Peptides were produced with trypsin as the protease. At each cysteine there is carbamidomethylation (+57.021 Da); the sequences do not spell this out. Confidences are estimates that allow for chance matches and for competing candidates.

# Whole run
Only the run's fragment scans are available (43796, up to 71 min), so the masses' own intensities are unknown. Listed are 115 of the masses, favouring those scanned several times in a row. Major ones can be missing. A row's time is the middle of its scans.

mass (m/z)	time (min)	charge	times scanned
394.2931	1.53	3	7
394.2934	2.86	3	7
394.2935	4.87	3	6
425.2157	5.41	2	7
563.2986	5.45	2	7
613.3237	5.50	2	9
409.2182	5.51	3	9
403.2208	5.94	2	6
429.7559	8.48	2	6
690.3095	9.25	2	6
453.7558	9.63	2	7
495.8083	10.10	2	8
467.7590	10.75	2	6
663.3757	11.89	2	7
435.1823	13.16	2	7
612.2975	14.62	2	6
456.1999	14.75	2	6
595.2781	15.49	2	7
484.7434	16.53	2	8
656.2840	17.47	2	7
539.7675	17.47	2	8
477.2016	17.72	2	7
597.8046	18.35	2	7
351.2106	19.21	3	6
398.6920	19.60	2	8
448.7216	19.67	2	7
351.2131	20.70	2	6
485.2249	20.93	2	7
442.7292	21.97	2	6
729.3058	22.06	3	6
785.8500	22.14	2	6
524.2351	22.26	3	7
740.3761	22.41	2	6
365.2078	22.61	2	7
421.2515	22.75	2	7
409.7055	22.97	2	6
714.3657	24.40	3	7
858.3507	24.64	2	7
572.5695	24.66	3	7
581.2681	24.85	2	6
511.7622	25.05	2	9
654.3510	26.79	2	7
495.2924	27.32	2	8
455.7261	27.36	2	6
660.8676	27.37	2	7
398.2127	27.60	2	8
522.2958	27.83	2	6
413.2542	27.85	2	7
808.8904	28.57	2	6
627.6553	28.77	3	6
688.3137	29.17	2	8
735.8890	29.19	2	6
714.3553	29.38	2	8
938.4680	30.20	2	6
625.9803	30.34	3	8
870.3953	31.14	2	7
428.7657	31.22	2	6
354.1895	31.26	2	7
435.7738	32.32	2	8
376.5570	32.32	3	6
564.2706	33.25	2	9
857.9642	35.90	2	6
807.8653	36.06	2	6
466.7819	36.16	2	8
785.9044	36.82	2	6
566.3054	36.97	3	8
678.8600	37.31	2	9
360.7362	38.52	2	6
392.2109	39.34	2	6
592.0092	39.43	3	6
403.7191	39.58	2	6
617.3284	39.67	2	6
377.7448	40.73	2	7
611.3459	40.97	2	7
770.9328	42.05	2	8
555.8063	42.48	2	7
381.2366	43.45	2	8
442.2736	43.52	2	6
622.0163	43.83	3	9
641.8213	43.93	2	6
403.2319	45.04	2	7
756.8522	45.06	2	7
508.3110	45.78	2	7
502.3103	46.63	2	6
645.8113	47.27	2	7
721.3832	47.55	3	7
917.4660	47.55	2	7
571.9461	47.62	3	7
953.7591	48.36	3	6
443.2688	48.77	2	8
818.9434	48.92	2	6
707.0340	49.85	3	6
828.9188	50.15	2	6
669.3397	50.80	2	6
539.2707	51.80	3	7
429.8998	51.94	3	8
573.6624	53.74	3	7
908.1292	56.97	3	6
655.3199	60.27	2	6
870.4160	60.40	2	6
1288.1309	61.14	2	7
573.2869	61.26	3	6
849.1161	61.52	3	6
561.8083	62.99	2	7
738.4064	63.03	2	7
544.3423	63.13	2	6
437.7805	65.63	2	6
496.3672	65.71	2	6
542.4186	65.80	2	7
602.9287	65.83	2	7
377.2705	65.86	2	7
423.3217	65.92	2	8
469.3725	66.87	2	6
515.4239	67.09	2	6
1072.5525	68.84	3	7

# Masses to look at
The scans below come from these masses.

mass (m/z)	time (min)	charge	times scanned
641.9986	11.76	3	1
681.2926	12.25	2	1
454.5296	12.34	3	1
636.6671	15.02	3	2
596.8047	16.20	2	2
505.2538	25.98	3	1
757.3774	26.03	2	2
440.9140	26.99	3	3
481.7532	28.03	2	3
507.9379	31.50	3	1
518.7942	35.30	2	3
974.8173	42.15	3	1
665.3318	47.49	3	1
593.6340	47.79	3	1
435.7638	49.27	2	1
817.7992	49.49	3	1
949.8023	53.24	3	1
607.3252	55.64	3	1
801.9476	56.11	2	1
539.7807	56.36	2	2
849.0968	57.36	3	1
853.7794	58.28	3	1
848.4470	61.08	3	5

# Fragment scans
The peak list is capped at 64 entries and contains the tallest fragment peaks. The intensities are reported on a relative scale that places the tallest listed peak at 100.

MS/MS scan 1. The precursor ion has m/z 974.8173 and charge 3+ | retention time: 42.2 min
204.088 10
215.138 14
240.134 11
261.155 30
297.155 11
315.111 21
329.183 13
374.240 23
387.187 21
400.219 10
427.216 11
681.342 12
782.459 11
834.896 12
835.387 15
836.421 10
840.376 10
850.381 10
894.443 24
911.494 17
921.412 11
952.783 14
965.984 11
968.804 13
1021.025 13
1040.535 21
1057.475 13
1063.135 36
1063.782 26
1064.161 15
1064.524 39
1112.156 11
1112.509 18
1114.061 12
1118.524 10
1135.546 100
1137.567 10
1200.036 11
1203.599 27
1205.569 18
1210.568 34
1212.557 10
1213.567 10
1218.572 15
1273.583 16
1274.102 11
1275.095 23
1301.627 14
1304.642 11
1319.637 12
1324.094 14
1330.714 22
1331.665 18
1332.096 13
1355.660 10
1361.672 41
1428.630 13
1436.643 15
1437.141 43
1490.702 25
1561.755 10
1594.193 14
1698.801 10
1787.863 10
Assignments: y_2 +NK (261.155) | y_3 +I (374.240) | y_7 (782.459) | y_8 +E (911.494) | y_9 +E (1040.535) | y_10 +Y (1203.599) | y_11 +T (1304.642) | y_12 +G (1361.672) | y_12 2+ (681.342) | y_13 +E (1490.702) | y_16 +PSI (1787.863) | y_16 2+ (894.443) | y_23 2+ (1205.569) | b_2 +TL (215.138) | b_3 +N (329.183) | b_4 +A (400.219) | b_8 (836.421) | b_11 +GNG (1064.524) | b_12 +A (1135.546) | b_14 +PS (1319.637) | b_16 +IE (1561.755) | b_24 2+ (1218.572) | b_25 2+ +I (1275.095) | b_12-NH3 (1118.524) | b_14-H2O (1301.627) | parent-H2O 3+ (968.804) | SIEG internal (387.187) | PSIE internal (427.216)
Candidate: TLNALADHGNGAPSIEGTYEESHAIINK
ID confidence: 0.99
Other candidates: none found

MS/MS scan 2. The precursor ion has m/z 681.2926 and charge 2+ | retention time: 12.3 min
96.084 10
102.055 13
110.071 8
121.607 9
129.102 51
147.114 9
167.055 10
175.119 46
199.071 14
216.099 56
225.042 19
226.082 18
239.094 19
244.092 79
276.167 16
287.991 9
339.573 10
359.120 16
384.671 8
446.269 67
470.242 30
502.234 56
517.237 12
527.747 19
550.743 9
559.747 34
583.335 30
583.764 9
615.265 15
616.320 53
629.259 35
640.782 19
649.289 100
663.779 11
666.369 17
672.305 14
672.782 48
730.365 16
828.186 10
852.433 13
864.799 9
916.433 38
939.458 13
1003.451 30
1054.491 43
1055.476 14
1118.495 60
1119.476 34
Assignments: y_1 +R (175.119) | y_2 +T (276.167) | y_4 +GL (446.269) | y_5 +H (583.335) | y_6 +M[Oxidation] (730.365) | y_8 +GE (916.433) | y_9 +S (1003.451) | y_9 2+ (502.234) | y_10 +D (1118.495) | y_10 2+ (559.747) | b_2 +NE (244.092) | b_3 +D (359.120) | y_6-CH4SO (666.369) | y_8-CH4SO (852.433) | y_9-CH4SO (939.458) | y_10-CH4SO (1054.491) | y_10-CH4SO 2+ (527.747) | y_10-H2O 2+ (550.743) | y_11-H2O 2+ (615.265) | b_2-H2O (226.082) | a_2 (216.099) | parent-CH4SO 2+ (649.289) | parent-NH3 2+ (672.782) | immonium E (102.055) | immonium H (110.071)
Candidate: NEDSGEM[Oxidation]HGLTR
ID confidence: 0.99
Other candidates: none found

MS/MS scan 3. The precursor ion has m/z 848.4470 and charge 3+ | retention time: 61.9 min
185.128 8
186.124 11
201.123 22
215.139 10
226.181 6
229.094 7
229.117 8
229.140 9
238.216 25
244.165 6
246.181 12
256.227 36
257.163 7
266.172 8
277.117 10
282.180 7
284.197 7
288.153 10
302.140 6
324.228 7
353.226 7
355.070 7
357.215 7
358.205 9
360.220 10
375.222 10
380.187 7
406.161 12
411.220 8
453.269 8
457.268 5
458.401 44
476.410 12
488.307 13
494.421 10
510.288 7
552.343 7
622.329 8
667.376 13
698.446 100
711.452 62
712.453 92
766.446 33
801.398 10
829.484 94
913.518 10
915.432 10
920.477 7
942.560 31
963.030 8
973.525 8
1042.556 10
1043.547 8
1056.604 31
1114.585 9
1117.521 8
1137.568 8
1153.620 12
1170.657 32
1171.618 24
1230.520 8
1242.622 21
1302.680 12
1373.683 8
Assignments: y_2 +VK (246.181) | y_3 +E (375.222) | y_4 +L (488.307) | y_6 +PL (698.446) | y_7 +M (829.484) | y_8 +I (942.560) | y_9 +N (1056.604) | y_10 +N (1170.657) | b_3 +AGK (257.163) | b_7 (667.376) | b_8 +V (766.446) | b_9 +F (913.518) | b_9 2+ (457.268) | b_10 +E (1042.556) | b_11 +E (1171.618) | b_12 +A (1242.622) | b_13 +M (1373.683) | b_15 2+ +NN (801.398) | y_3-H2O (357.215) | y_10-NH3 (1153.620) | AI internal (185.128) | GK internal (186.124) | EV-CO internal (201.123) | NN internal (229.094) | EV internal (229.117) | FE internal (277.117) | PAI internal (282.180) | PLL internal (324.228) | FEE internal (406.161) | PLLE internal (453.269) | PLLEV internal (552.343)
Candidate: AGKPAIEVFEEAMNNIMPLLEVK
ID confidence: 0.99
Other candidates: none found

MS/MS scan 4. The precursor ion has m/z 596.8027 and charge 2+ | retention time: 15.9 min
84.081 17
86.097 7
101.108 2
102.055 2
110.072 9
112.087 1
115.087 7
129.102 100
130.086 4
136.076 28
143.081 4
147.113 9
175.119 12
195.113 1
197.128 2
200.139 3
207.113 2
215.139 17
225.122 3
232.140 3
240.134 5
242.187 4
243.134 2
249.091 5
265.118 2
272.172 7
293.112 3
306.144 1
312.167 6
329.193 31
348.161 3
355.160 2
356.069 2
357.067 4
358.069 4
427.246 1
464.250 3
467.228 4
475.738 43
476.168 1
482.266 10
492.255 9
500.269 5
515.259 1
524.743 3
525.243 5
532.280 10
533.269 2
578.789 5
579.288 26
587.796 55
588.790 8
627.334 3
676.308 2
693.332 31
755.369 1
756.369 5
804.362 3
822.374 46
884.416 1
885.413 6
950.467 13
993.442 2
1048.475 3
Assignments: y_1 +R (175.119) | y_2 +G (232.140) | y_3 +P (329.193) | y_4 +Y (492.255) | y_5 +S (579.288) | y_6 +N (693.332) | y_7 +E (822.374) | y_8 +K (950.467) | y_8 2+ (475.738) | y_9 2+ +L (532.280) | b_2 +EL (243.134) | b_4 +KE (500.269) | y_3-NH3 (312.167) | y_6-NH3 (676.308) | y_7-H2O (804.362) | y_8-NH3 2+ (467.228) | b_2-H2O (225.122) | b_4-H2O (482.266) | a_1 (102.055) | a_2 (215.139) | parent-H2O 2+ (587.796) | LK internal (242.187) | immonium K-NH3 (84.081) | immonium L/I (86.097) | immonium K (101.108) | immonium R-NH3 (112.087) | immonium Y (136.076)
Candidate: ELKENSYPGR
ID confidence: 0.99
Other candidates: none found

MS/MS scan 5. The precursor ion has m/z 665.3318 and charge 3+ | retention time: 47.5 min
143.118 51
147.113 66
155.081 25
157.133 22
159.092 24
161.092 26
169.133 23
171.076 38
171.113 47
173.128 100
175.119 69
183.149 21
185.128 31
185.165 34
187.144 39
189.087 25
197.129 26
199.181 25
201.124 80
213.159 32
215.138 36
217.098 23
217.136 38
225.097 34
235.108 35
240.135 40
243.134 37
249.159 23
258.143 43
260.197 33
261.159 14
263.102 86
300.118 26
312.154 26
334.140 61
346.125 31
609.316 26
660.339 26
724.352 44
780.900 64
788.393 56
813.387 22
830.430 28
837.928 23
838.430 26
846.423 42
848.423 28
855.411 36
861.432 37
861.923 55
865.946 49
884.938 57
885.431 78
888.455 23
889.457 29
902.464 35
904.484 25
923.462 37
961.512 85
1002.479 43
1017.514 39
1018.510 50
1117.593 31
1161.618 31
Assignments: y_1 +K (147.113) | y_12 2+ (724.352) | y_13 2+ +I (780.900) | y_14 2+ +V (830.430) | y_15 2+ +A (865.946) | y_16 2+ +D (923.462) | b_2 +FD (263.102) | b_3 +A (334.140) | a_2 (235.108)
Candidate: FDAVIEFSHLDKEDLSK via the M+1 peak
ID confidence: 0.75
Other candidates: none found

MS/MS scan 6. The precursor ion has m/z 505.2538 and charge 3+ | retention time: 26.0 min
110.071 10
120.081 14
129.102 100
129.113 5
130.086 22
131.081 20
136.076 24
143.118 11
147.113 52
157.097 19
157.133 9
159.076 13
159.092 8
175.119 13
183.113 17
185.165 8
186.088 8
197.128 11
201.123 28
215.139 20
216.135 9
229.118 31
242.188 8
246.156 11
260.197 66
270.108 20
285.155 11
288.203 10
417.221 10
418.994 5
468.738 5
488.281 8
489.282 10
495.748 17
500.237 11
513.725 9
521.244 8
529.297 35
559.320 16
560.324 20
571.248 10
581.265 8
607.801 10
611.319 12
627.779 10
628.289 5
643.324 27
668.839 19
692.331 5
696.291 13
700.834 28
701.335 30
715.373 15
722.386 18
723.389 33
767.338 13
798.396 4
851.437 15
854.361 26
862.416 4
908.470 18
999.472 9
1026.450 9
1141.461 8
Assignments: y_1 +K (147.113) | y_2 +I (260.197) | y_5 +PGD (529.297) | y_6 +W (715.373) | y_7 +M[Oxidation] (862.416) | y_8 +H (999.472) | y_8 2+ (500.237) | y_10 2+ +SK (607.801) | y_11 2+ +A (643.324) | y_12 2+ +D (700.834) | b_2 +LD (229.118) | b_11 2+ (627.779) | y_1-H2O (129.102) | y_1-NH3 (130.086) | y_2-H2O (242.188) | y_11-CH4SO 2+ (611.319) | y_12-CH4SO 2+ (668.839) | a_2 (201.123) | PGD internal (270.108) | immonium H (110.071) | immonium W (159.092) | y_12 2+ M+1 (701.335)
Candidate: LDASKHM[Oxidation]WPGDIK
ID confidence: 0.50
Other candidates: IDASKHM[Oxidation]WPGDIK - 0.50
Leucine and isoleucine cannot be told apart here.
Probably mixed in: VGQYAAEIR [z=2] - b_2 (157.097) | y_1 (175.119) | b_3 (285.155) | y_2 (288.203) | y_4 (488.281) | y_5 (559.320) | y_6 (722.386)

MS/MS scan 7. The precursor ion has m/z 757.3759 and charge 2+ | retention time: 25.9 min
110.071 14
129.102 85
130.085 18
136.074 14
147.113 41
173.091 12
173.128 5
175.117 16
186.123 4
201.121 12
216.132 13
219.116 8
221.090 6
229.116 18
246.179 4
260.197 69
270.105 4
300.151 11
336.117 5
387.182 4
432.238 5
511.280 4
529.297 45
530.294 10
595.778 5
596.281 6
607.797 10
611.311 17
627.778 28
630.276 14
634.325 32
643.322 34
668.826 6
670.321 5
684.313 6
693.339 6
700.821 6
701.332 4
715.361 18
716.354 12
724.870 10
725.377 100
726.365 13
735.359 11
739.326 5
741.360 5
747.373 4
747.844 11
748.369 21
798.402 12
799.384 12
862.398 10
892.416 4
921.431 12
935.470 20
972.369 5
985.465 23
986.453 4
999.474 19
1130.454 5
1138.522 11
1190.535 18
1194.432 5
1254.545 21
Assignments: y_1 +K (147.113) | y_2 +I (260.197) | y_4 +GD (432.238) | y_5 +P (529.297) | y_6 +W (715.361) | y_7 +M[Oxidation] (862.398) | y_8 +H (999.474) | y_10 2+ +SK (607.797) | y_11 2+ +A (643.322) | y_12 2+ +D (700.821) | b_2 +LD (229.116) | b_3 +A (300.151) | b_4 +S (387.182) | b_7 +KHM[Oxidation] (799.384) | b_8 +W (985.465) | b_11 +PGD (1254.545) | b_11 2+ (627.778) | b_12 2+ +I (684.313) | y_1-H2O (129.102) | y_1-NH3 (130.085) | y_5-H2O (511.280) | y_8-CH4SO (935.470) | y_12-CH4SO 2+ (668.826) | b_6-H2O (634.325) | a_2 (201.121) | parent-CH4SO 2+ (725.377) | parent-H2O 2+ (748.369) | SK internal (216.132) | PGD internal (270.105) | immonium H (110.071)
Candidate: LDASKHM[Oxidation]WPGDIK
ID confidence: 0.50
Other candidates: IDASKHM[Oxidation]WPGDIK - 0.50
Leucine and isoleucine cannot be told apart here.

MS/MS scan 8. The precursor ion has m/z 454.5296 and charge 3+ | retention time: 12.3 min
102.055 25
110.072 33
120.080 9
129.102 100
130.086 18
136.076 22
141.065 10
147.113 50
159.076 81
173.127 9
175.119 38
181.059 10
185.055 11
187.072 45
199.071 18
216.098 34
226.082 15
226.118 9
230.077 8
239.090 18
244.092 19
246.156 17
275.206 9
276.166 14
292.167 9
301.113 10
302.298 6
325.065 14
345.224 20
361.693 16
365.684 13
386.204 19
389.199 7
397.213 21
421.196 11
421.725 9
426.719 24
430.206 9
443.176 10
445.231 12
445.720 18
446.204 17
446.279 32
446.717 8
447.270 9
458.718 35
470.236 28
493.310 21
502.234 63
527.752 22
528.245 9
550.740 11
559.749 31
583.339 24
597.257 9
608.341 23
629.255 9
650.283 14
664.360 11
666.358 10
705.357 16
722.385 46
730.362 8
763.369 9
Same neutral mass as scan 2, in a different charge state and at about the same time. Shared peaks include that scan's b_2, y_1, y_2, y_4, y_5, y_6, y_9 2+ and y_10 2+.
Assignments: y_1 +R (175.119) | y_2 +T (276.166) | y_4 +GL (446.279) | y_5 +H (583.339) | y_5 2+ (292.167) | y_6 +M[Oxidation] (730.362) | y_6 2+ (365.684) | y_7 2+ +E (430.206) | y_8 2+ +G (458.718) | y_9 2+ +S (502.234) | y_10 2+ +D (559.749) | b_2 +NE (244.092) | y_7-H2O 2+ (421.196) | y_8-CH4SO 2+ (426.719) | y_9-CH4SO 2+ (470.236) | y_10-CH4SO 2+ (527.752) | y_10-H2O 2+ (550.740) | b_2-H2O (226.082) | a_2 (216.098) | immonium E (102.055) | immonium H (110.072)
Candidate: NEDSGEM[Oxidation]HGLTR
ID confidence: 0.99
Other candidates: none found
Probably mixed in: DANDAFKK [z=2] - y_1 (147.113) | b_2 (187.072) | y_2 (275.206) | b_3 (301.113) | y_4 (493.310) | y_5 (608.341) | y_6 (722.385)

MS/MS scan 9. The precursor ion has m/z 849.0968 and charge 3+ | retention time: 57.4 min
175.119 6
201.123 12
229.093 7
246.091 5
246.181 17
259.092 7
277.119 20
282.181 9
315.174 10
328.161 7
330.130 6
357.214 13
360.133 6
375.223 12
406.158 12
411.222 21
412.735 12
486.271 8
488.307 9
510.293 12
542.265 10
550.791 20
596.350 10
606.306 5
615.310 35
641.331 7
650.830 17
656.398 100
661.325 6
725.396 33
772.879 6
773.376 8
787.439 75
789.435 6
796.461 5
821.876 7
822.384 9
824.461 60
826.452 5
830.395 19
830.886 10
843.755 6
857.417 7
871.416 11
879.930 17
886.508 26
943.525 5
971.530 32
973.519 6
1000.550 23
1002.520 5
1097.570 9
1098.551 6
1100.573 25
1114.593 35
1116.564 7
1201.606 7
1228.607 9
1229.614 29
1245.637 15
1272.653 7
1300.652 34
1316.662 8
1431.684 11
Assignments: y_2 +VK (246.181) | y_3 +E (375.223) | y_4 +L (488.307) | y_6 +PA (656.398) | y_7 +M (787.439) | y_8 +V (886.508) | y_9 +N (1000.550) | y_10 +N (1114.593) | y_11 +M (1245.637) | y_12 +A (1316.662) | b_3 +TGR (315.174) | b_6 +PAL (596.350) | b_7 +E (725.396) | b_8 +V (824.461) | b_8 2+ (412.735) | b_9 +F (971.530) | b_9 2+ (486.271) | b_10 +E (1100.573) | b_10 2+ (550.791) | b_11 +E (1229.614) | b_11 2+ (615.310) | b_12 +A (1300.652) | b_12 2+ (650.830) | b_13 +M (1431.684) | b_14 2+ +N (773.376) | b_15 2+ +N (830.395) | b_16 2+ +V (879.930) | y_3-H2O (357.214) | y_10-NH3 (1097.570) | y_11-NH3 (1228.607) | b_11-H2O 2+ (606.306) | b_15-NH3 2+ (821.876) | b_16-NH3 2+ (871.416) | a_12 (1272.653) | NN internal (229.093) | MN internal (246.091) | EE internal (259.092) | FE internal (277.119) | PAL internal (282.181) | NNV internal (328.161) | EEA internal (330.130) | MNN internal (360.133) | FEE internal (406.158) | PALE internal (411.222) | PALEV internal (510.293) | b_15-NH3 2+ M+1 (822.384)
Candidate: TGRPALEVFEEAMNNVMPALEVK
ID confidence: 0.99
Other candidates: none found

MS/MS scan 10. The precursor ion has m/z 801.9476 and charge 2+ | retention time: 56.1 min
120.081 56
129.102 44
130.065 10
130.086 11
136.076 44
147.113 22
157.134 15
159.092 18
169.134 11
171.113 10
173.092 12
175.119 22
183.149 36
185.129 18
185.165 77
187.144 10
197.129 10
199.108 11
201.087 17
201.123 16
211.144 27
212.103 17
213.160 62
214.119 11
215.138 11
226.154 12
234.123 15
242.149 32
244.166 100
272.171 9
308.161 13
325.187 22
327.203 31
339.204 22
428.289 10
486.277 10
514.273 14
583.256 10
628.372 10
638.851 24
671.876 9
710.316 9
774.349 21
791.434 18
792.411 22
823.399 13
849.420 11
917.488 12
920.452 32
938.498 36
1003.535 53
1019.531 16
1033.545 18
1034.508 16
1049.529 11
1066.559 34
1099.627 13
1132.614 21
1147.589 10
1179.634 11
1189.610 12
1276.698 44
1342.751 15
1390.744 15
Assignments: y_1 +K (147.113) | y_2 +P (244.166) | y_4 +AI (428.289) | y_6 +AE (628.372) | y_7 +Y (791.434) | y_8 +F (938.498) | y_9 +Q (1066.559) | y_10 +L (1179.634) | y_11 +P (1276.698) | y_11 2+ (638.851) | y_12 +N (1390.744) | b_2 +IV (213.160) | b_3 +N (327.203) | y_1-H2O (129.102) | y_1-NH3 (130.086) | y_2-H2O (226.154) | y_9-NH3 (1049.529) | a_2 (185.165) | AI-CO internal (157.134) | AE-CO internal (173.092) | PL-CO internal (183.149) | AI internal (185.129) | AE internal (201.087) | PL internal (211.144) | NP internal (212.103) | VN internal (214.119) | LQ internal (242.149) | NPL internal (325.187) | PLQ internal (339.204) | immonium F (120.081) | immonium Y (136.076)
Candidate: IVNPLQFYAEAIPK
ID confidence: 0.99
Other candidates: none found

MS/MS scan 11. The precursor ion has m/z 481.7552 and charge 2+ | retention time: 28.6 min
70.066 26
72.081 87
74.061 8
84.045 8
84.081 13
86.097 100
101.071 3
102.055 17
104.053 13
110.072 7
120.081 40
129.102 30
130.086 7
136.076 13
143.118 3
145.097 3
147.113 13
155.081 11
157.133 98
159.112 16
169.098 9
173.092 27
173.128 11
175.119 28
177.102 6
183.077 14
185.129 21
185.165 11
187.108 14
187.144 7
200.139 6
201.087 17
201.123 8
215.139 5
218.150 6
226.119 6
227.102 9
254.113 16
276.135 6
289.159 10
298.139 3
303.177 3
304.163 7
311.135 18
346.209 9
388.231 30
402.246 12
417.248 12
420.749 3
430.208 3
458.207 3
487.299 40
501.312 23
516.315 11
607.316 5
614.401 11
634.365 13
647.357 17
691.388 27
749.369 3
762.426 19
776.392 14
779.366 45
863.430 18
Assignments: y_1 +R (175.119) | y_2 +E (304.163) | y_3 +I (417.248) | y_4 +V (516.315) | y_5 +M (647.357) | y_6 +E (776.392) | y_7 +S (863.430) | b_2 +VS (187.108) | b_2-H2O (169.098) | b_3-H2O (298.139) | a_2 (159.112) | immonium V (72.081) | immonium E-H2O (84.045) | immonium L/I (86.097) | immonium E (102.055) | immonium M (104.053)
Candidate: VSEMVIER
ID confidence: 0.90
Other candidates: none found

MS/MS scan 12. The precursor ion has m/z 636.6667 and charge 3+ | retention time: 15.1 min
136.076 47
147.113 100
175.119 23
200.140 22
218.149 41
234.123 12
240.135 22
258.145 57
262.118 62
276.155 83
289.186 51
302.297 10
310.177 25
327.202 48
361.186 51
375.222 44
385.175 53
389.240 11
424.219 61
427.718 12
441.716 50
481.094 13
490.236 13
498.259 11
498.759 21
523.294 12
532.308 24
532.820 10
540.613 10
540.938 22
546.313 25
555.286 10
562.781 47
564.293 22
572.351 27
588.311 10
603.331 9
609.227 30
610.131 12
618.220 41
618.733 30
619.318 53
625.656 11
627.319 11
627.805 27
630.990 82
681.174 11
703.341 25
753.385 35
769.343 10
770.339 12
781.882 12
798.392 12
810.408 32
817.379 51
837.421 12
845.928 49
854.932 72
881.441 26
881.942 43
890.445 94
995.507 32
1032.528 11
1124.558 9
Assignments: y_1 +K (147.113) | y_2 +A (218.149) | y_3 +A (289.186) | y_6 +NAN (588.311) | y_7 +D (703.341) | y_8 +N (817.379) | y_15 2+ (798.392) | y_16 2+ +L (854.932) | y_17 2+ +A (890.445) | b_2 +KA (200.140) | b_10 2+ (546.313) | b_11 2+ +N (603.331) | b_14 2+ +DNA (753.385) | b_15 2+ +N (810.408) | b_16 2+ +A (845.928) | b_17 2+ +A (881.441) | y_17-NH3 2+ (881.942) | b_16-NH3 2+ (837.421) | parent-NH3 3+ (630.990) | IGS-H2O internal (240.135) | IGS internal (258.145)
Candidate: KALMRPIGSHNDNANAAK
ID confidence: 0.99
Other candidates: none found

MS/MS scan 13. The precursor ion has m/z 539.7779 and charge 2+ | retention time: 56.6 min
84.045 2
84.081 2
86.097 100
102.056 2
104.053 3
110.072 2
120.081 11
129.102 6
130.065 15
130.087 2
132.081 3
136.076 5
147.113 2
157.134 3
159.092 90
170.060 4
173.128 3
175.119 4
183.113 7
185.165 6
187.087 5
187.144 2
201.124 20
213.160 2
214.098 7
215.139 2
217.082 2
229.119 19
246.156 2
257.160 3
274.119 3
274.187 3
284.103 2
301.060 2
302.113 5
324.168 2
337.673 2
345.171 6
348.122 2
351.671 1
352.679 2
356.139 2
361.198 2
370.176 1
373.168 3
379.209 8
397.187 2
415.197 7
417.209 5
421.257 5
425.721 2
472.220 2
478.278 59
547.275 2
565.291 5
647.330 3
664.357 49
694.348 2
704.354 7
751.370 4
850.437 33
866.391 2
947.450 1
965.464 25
Assignments: y_2 +RV (274.187) | y_3 +F (421.257) | y_4 +G (478.278) | y_5 +W (664.357) | y_6 +W (850.437) | y_6 2+ (425.721) | y_7 +D (965.464) | b_2 +ID (229.119) | b_3 +W (415.197) | y_2-NH3 (257.160) | y_5-NH3 (647.330) | y_5-NH3 2+ (324.168) | y_6-NH3 2+ (417.209) | y_7-H2O (947.450) | b_3-H2O (397.187) | a_2 (201.124) | DW-CO internal (274.119) | DW internal (302.113) | WW-CO internal (345.171) | GFR internal (361.198) | WW internal (373.168) | WGFR internal (547.275) | immonium L/I (86.097) | immonium F (120.081) | immonium W (159.092)
Candidate: IDWWGFRV
ID confidence: 0.99
Other candidates: none found

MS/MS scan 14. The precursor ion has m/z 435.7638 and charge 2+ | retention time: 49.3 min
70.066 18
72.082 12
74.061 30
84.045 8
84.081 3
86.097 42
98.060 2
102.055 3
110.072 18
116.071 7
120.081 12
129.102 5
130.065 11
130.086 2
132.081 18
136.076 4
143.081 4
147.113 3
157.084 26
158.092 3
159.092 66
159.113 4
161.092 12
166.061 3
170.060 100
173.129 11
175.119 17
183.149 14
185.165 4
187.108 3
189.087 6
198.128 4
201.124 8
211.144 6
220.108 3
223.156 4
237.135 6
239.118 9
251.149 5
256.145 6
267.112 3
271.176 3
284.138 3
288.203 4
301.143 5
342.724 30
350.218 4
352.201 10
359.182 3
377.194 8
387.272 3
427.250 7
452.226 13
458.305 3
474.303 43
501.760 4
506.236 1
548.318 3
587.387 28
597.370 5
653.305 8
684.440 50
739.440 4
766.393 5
Assignments: y_1 +R (175.119) | y_2 +L (288.203) | y_3 +V (387.272) | y_4 +S (474.303) | y_5 +L (587.387) | y_6 +P (684.440) | y_6 2+ (342.724) | b_2 +WP (284.138) | y_1-NH3 (158.092) | y_2-NH3 (271.176) | a_2 (256.145) | parent-NH3 2+ (427.250) | SV-CO internal (159.113) | LS-CO internal (173.129) | PL-CO internal (183.149) | SV internal (187.108) | LS internal (201.124) | PL internal (211.144) | immonium P (70.066) | immonium V (72.082) | immonium L/I (86.097) | immonium W (159.092)
Candidate: WPLSVLR
ID confidence: 0.99
Other candidates: none found

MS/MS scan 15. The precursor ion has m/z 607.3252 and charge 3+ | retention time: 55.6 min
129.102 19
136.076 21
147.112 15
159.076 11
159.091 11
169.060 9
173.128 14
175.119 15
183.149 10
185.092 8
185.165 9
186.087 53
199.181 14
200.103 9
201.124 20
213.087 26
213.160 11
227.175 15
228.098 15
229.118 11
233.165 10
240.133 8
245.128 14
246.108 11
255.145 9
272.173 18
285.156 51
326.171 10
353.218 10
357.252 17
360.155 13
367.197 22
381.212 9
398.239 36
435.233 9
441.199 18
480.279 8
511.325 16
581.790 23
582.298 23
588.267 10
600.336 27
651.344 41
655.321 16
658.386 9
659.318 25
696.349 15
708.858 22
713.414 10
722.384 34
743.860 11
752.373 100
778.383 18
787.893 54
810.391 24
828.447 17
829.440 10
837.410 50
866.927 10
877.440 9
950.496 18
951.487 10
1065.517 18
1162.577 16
Assignments: y_1 +K (147.112) | y_3 +GY (367.197) | y_4 +I (480.279) | y_6 +GN (651.344) | y_6 2+ (326.171) | y_7 +A (722.384) | y_8 +D (837.410) | y_9 +L (950.496) | y_10 +D (1065.517) | y_11 +P (1162.577) | y_11 2+ (581.790) | y_12 2+ +F (655.321) | b_2 +AN (186.087) | b_3 +V (285.156) | b_4 +L (398.239) | b_5 +I (511.325) | b_6 +F (658.386) | y_1-H2O (129.102) | b_2-NH3 (169.060) | b_4-NH3 (381.212) | FPD internal (360.155) | PDLD internal (441.199) | immonium Y (136.076)
Candidate: ANVLIFPDLDAGNIGYK
ID confidence: 0.99
Other candidates: none found

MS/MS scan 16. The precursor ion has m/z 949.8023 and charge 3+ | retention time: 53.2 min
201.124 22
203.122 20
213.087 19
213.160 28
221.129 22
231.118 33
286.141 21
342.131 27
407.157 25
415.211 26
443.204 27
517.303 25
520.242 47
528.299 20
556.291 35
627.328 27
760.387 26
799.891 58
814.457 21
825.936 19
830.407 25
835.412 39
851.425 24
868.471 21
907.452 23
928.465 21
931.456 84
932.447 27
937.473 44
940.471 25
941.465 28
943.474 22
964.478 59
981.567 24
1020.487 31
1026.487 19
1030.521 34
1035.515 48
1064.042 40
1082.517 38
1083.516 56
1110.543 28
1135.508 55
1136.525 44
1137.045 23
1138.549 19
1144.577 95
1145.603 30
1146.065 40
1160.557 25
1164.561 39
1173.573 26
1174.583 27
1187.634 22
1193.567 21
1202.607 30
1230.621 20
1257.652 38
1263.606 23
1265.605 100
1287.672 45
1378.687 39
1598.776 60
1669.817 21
Assignments: y_10 (1020.487) | y_11 +D (1135.508) | y_12 +K (1263.606) | y_20 2+ (1110.543) | y_21 2+ +A (1146.065) | y_22 2+ +L (1202.607) | b_4 (443.204) | b_5 +L (556.291) | b_6 +A (627.328) | b_9 +GLA (868.471) | b_10 +L (981.567) | y_21-H2O 2+ (1137.045) | b_2-H2O (231.118) | b_17-H2O 2+ (940.471) | a_2 (221.129) | a_4 (415.211) | a_5 (528.299) | parent-H2O 3+ (943.474) | EFKD internal (520.242)
Candidate: FTGHLAGLALYYEFKDAGCDLTAGQK via the M+1 peak
ID confidence: 0.90
Other candidates: none found

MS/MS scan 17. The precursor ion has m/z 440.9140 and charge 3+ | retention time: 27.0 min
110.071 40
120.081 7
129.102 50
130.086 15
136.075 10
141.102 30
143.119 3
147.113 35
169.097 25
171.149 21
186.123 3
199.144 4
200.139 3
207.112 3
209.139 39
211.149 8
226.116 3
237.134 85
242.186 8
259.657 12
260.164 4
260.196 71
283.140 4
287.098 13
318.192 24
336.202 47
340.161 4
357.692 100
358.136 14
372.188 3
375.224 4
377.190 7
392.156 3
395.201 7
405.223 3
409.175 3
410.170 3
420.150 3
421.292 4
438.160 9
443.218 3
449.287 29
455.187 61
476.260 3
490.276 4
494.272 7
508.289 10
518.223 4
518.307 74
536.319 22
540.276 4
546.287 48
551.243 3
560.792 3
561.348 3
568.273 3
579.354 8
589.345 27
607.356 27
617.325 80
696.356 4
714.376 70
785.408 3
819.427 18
Assignments: y_1 +K (147.113) | y_2 +L (260.196) | y_3 +D (375.224) | y_5 +GN (546.287) | y_6 +A (617.325) | y_7 +P (714.376) | y_7 2+ (357.692) | y_8 +A (785.408) | b_2 +HV (237.134) | b_3 +V (336.202) | b_4 +I (449.287) | b_5 +S (536.319) | b_6 +A (607.356) | y_1-H2O (129.102) | y_1-NH3 (130.086) | y_2-H2O (242.186) | b_3-H2O (318.192) | b_5-H2O (518.307) | b_5-H2O 2+ (259.657) | b_6-H2O (589.345) | a_2 (209.139) | a_4 (421.292) | AP-CO internal (141.102) | AP internal (169.097) | VV-CO internal (171.149) | VV internal (199.144) | PAG internal (226.116) | GND internal (287.098) | PAGN internal (340.161) | AGND internal (358.136) | PAGND internal (455.187) | PAGNDL internal (568.273) | immonium H (110.071)
Candidate: HVVISAPAGNDLK
ID confidence: 0.99
Other candidates: none found

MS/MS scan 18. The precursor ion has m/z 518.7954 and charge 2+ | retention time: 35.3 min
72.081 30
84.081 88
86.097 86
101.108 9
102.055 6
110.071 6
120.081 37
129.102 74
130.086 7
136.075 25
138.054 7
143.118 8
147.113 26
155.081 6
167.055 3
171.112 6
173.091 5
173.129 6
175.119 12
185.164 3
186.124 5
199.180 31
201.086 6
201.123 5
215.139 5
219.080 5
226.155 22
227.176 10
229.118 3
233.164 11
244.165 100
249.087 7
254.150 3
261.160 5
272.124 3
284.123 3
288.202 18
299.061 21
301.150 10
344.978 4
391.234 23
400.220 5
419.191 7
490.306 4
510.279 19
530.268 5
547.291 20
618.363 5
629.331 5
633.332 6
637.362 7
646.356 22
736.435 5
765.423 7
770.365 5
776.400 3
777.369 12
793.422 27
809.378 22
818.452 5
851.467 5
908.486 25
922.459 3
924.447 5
Assignments: no assignments
Candidate: unknown

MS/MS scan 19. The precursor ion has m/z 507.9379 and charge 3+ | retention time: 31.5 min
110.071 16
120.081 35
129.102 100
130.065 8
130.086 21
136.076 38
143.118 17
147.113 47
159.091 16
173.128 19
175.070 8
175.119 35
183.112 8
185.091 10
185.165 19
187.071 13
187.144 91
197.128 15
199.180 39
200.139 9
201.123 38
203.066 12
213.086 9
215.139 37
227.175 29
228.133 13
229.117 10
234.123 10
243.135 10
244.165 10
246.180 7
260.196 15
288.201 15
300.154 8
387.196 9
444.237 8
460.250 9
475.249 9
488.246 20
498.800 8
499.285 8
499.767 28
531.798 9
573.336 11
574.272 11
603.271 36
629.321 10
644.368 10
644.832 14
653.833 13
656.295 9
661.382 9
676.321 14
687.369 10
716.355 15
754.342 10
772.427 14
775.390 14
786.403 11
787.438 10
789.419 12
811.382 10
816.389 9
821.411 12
Assignments: y_1 +K (147.113) | y_2 +V (246.180) | y_3 2+ +F (197.128) | y_7 (821.411) | y_9 2+ +LK (531.798) | y_11 2+ +ED (653.833) | b_2 +TI (215.139) | y_1-H2O (129.102) | y_1-NH3 (130.086) | y_11-H2O 2+ (644.832) | a_2 (187.144) | immonium F (120.081)
Candidate: TIEDLKENGQFVK via the M+1 peak
ID confidence: 0.99
Other candidates: none found

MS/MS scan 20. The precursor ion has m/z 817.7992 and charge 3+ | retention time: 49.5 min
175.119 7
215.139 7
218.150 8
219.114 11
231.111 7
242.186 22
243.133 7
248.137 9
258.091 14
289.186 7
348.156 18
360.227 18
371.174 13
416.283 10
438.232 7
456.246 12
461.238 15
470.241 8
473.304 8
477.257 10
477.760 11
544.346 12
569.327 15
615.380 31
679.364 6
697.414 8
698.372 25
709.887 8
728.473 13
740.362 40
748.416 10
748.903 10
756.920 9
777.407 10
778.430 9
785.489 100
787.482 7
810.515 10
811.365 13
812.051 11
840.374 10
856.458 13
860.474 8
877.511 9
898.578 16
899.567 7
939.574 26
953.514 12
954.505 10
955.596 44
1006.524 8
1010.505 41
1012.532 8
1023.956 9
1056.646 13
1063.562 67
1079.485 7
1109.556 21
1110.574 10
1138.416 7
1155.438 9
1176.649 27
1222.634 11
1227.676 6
Assignments: y_2 +AK (218.150) | y_3 +A (289.186) | y_4 +A (360.227) | y_5 +I (473.304) | y_6 +A (544.346) | y_7 +A (615.380) | y_8 +L (728.473) | y_9 +G (785.489) | y_10 +I (898.578) | y_11 +G (955.596) | y_12 +T (1056.646) | y_17 2+ (756.920) | b_2 +LK (242.186) | b_7 (697.414) | b_8 +I (810.515) | b_11 2+ +EPT (569.327) | b_14 2+ +SGN (698.372) | b_15 2+ +T (748.903) | b_16 2+ +G (777.407) | y_17-NH3 2+ (748.416) | PGSTI internal (456.246)
Candidate: LKPGSTIIEPTSGNTGIGLAAIAAAK
ID confidence: 0.99
Other candidates: none found

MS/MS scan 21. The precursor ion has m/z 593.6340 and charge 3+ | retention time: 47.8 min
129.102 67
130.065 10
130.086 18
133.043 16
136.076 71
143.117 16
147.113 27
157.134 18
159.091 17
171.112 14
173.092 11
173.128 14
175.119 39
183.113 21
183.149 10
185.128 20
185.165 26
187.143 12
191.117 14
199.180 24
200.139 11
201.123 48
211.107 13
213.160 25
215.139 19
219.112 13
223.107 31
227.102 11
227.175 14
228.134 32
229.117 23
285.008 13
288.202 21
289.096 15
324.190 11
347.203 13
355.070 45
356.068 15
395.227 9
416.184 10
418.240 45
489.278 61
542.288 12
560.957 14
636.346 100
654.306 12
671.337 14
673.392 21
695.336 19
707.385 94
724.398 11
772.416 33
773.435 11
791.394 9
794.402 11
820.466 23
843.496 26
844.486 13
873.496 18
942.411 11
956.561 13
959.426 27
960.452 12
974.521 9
Assignments: y_1 +R (175.119) | y_3 +AT (347.203) | y_4 +A (418.240) | y_5 +A (489.278) | y_6 +F (636.346) | y_7 +A (707.385) | y_8 +L (820.466) | b_2 +IN (228.134) | b_5 +VNT (542.288) | b_6 +E (671.337) | b_8 +CQ (959.426) | b_2-NH3 (211.107) | b_6-NH3 (654.306) | a_2 (200.139) | immonium C(cam) (133.043)
Candidate: INVNTECQLAFAAATR
ID confidence: 0.99
Other candidates: none found

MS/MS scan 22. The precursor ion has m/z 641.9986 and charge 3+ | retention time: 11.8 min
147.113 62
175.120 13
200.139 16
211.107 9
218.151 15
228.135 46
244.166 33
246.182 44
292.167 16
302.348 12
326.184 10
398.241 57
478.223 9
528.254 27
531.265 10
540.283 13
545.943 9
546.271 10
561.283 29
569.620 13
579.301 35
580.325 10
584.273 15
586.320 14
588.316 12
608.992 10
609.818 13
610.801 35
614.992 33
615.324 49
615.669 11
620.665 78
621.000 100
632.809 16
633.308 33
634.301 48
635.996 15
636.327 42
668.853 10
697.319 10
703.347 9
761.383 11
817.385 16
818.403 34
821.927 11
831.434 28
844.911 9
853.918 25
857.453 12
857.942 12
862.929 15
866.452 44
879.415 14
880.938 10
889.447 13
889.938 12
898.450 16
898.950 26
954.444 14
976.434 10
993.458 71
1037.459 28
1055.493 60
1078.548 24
Compared with scan 12, the neutral mass is about 16.00 Da heavier. The peaks in common include scan 12's b_2, y_1, y_2, y_6, y_7 and y_8. Moved by the same mass, divided by the ion's charge: scan 12's b_14 2+ to 761.383, b_15 2+ to 818.403, b_16 2+ to 853.918, b_17 2+ to 889.447, y_16 2+ to 862.929.
Assignments: y_1 +K (147.113) | y_2 +A (218.151) | y_6 (588.316) | y_7 +D (703.347) | y_8 +N (817.385) | y_9 +H (954.444) | y_16 2+ (862.929) | y_17 2+ +A (898.450) | b_2 +KA (200.139) | b_12 2+ (668.853) | b_14 2+ +NA (761.383) | b_15 2+ +N (818.403) | b_16 2+ +A (853.918) | b_17 2+ +A (889.447) | y_17-CH4SO 2+ (866.452) | y_17-NH3 2+ (889.938) | b_16-H2O 2+ (844.911) | b_17-NH3 2+ (880.938) | parent-CH4SO 3+ (620.665) | parent-H2O 3+ (635.996) | parent-NH3 3+ (636.327) | parent-CH4SO 3+ M+1 (621.000) | y_17 2+ M+1 (898.950)
Candidate: KALM[Oxidation]RPIGSHNDNANAAK
ID confidence: 0.99
Other candidates: none found

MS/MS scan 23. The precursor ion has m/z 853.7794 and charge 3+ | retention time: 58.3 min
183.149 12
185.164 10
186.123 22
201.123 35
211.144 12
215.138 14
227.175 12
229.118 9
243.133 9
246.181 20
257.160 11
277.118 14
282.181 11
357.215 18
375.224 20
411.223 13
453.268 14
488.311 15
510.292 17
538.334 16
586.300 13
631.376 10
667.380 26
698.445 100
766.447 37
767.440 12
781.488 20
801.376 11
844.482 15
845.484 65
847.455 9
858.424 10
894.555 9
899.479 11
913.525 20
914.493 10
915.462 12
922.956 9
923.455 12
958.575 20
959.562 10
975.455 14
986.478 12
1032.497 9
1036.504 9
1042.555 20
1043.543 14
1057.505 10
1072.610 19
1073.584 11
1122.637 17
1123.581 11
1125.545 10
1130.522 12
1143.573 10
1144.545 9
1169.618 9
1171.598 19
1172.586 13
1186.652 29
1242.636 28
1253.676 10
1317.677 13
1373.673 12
Against scan 3, this peptide measures about 16.00 Da heavier. Shared peaks include scan 3's b_10, b_11, b_12, b_13, y_2, y_3, y_4 and y_6. Shifted by that mass: scan 3's y_7 to 845.484, y_8 to 958.575, y_9 to 1072.610, y_10 to 1186.652.
Assignments: y_2 +VK (246.181) | y_3 +E (375.224) | y_4 +L (488.311) | y_6 +PL (698.445) | y_7 +M[Oxidation] (845.484) | y_8 +I (958.575) | y_9 +N (1072.610) | y_10 +N (1186.652) | y_11 +M (1317.677) | b_3 +AGK (257.160) | b_6 +PAI (538.334) | b_7 +E (667.380) | b_8 +V (766.447) | b_9 +F (913.525) | b_10 +E (1042.555) | b_11 +E (1171.598) | b_11 2+ (586.300) | b_12 +A (1242.636) | b_13 +M (1373.673) | b_15 2+ +NN (801.376) | b_19 2+ (1036.504) | y_3-H2O (357.215) | y_10-NH3 (1169.618) | y_20-NH3 2+ (1143.573) | PL-CO internal (183.149) | GK internal (186.123) | EV-CO internal (201.123) | PL internal (211.144) | IE-CO internal (215.138) | LL internal (227.175) | EV internal (229.118) | IE internal (243.133) | FE internal (277.118) | PAI internal (282.181) | PAIE internal (411.223) | PLLE internal (453.268) | PAIEV internal (510.292)
Candidate: AGKPAIEVFEEAMNNIM[Oxidation]PLLEVK
ID confidence: 0.99
Other candidates: none found

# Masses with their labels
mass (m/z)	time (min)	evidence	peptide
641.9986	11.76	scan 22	KALM[Oxidation]RPIGSHNDNANAAK
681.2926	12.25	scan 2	NEDSGEM[Oxidation]HGLTR
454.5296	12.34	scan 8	NEDSGEM[Oxidation]HGLTR
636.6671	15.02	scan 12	KALMRPIGSHNDNANAAK
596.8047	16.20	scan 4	ELKENSYPGR
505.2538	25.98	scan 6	LDASKHM[Oxidation]WPGDIK (I or L uncertain)
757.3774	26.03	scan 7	LDASKHM[Oxidation]WPGDIK (I or L uncertain)
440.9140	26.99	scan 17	HVVISAPAGNDLK
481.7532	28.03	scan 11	VSEMVIER
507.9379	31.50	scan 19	TIEDLKENGQFVK via the M+1 peak
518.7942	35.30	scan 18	no label
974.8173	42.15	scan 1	TLNALADHGNGAPSIEGTYEESHAIINK
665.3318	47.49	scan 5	FDAVIEFSHLDKEDLSK via the M+1 peak (uncertain)
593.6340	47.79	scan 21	INVNTECQLAFAAATR
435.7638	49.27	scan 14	WPLSVLR
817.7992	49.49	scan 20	LKPGSTIIEPTSGNTGIGLAAIAAAK
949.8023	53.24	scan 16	FTGHLAGLALYYEFKDAGCDLTAGQK via the M+1 peak
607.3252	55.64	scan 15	ANVLIFPDLDAGNIGYK
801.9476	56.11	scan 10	IVNPLQFYAEAIPK
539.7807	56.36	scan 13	IDWWGFRV
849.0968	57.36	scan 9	TGRPALEVFEEAMNNVMPALEVK
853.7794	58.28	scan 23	AGKPAIEVFEEAMNNIM[Oxidation]PLLEVK
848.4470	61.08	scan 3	AGKPAIEVFEEAMNNIMPLLEVK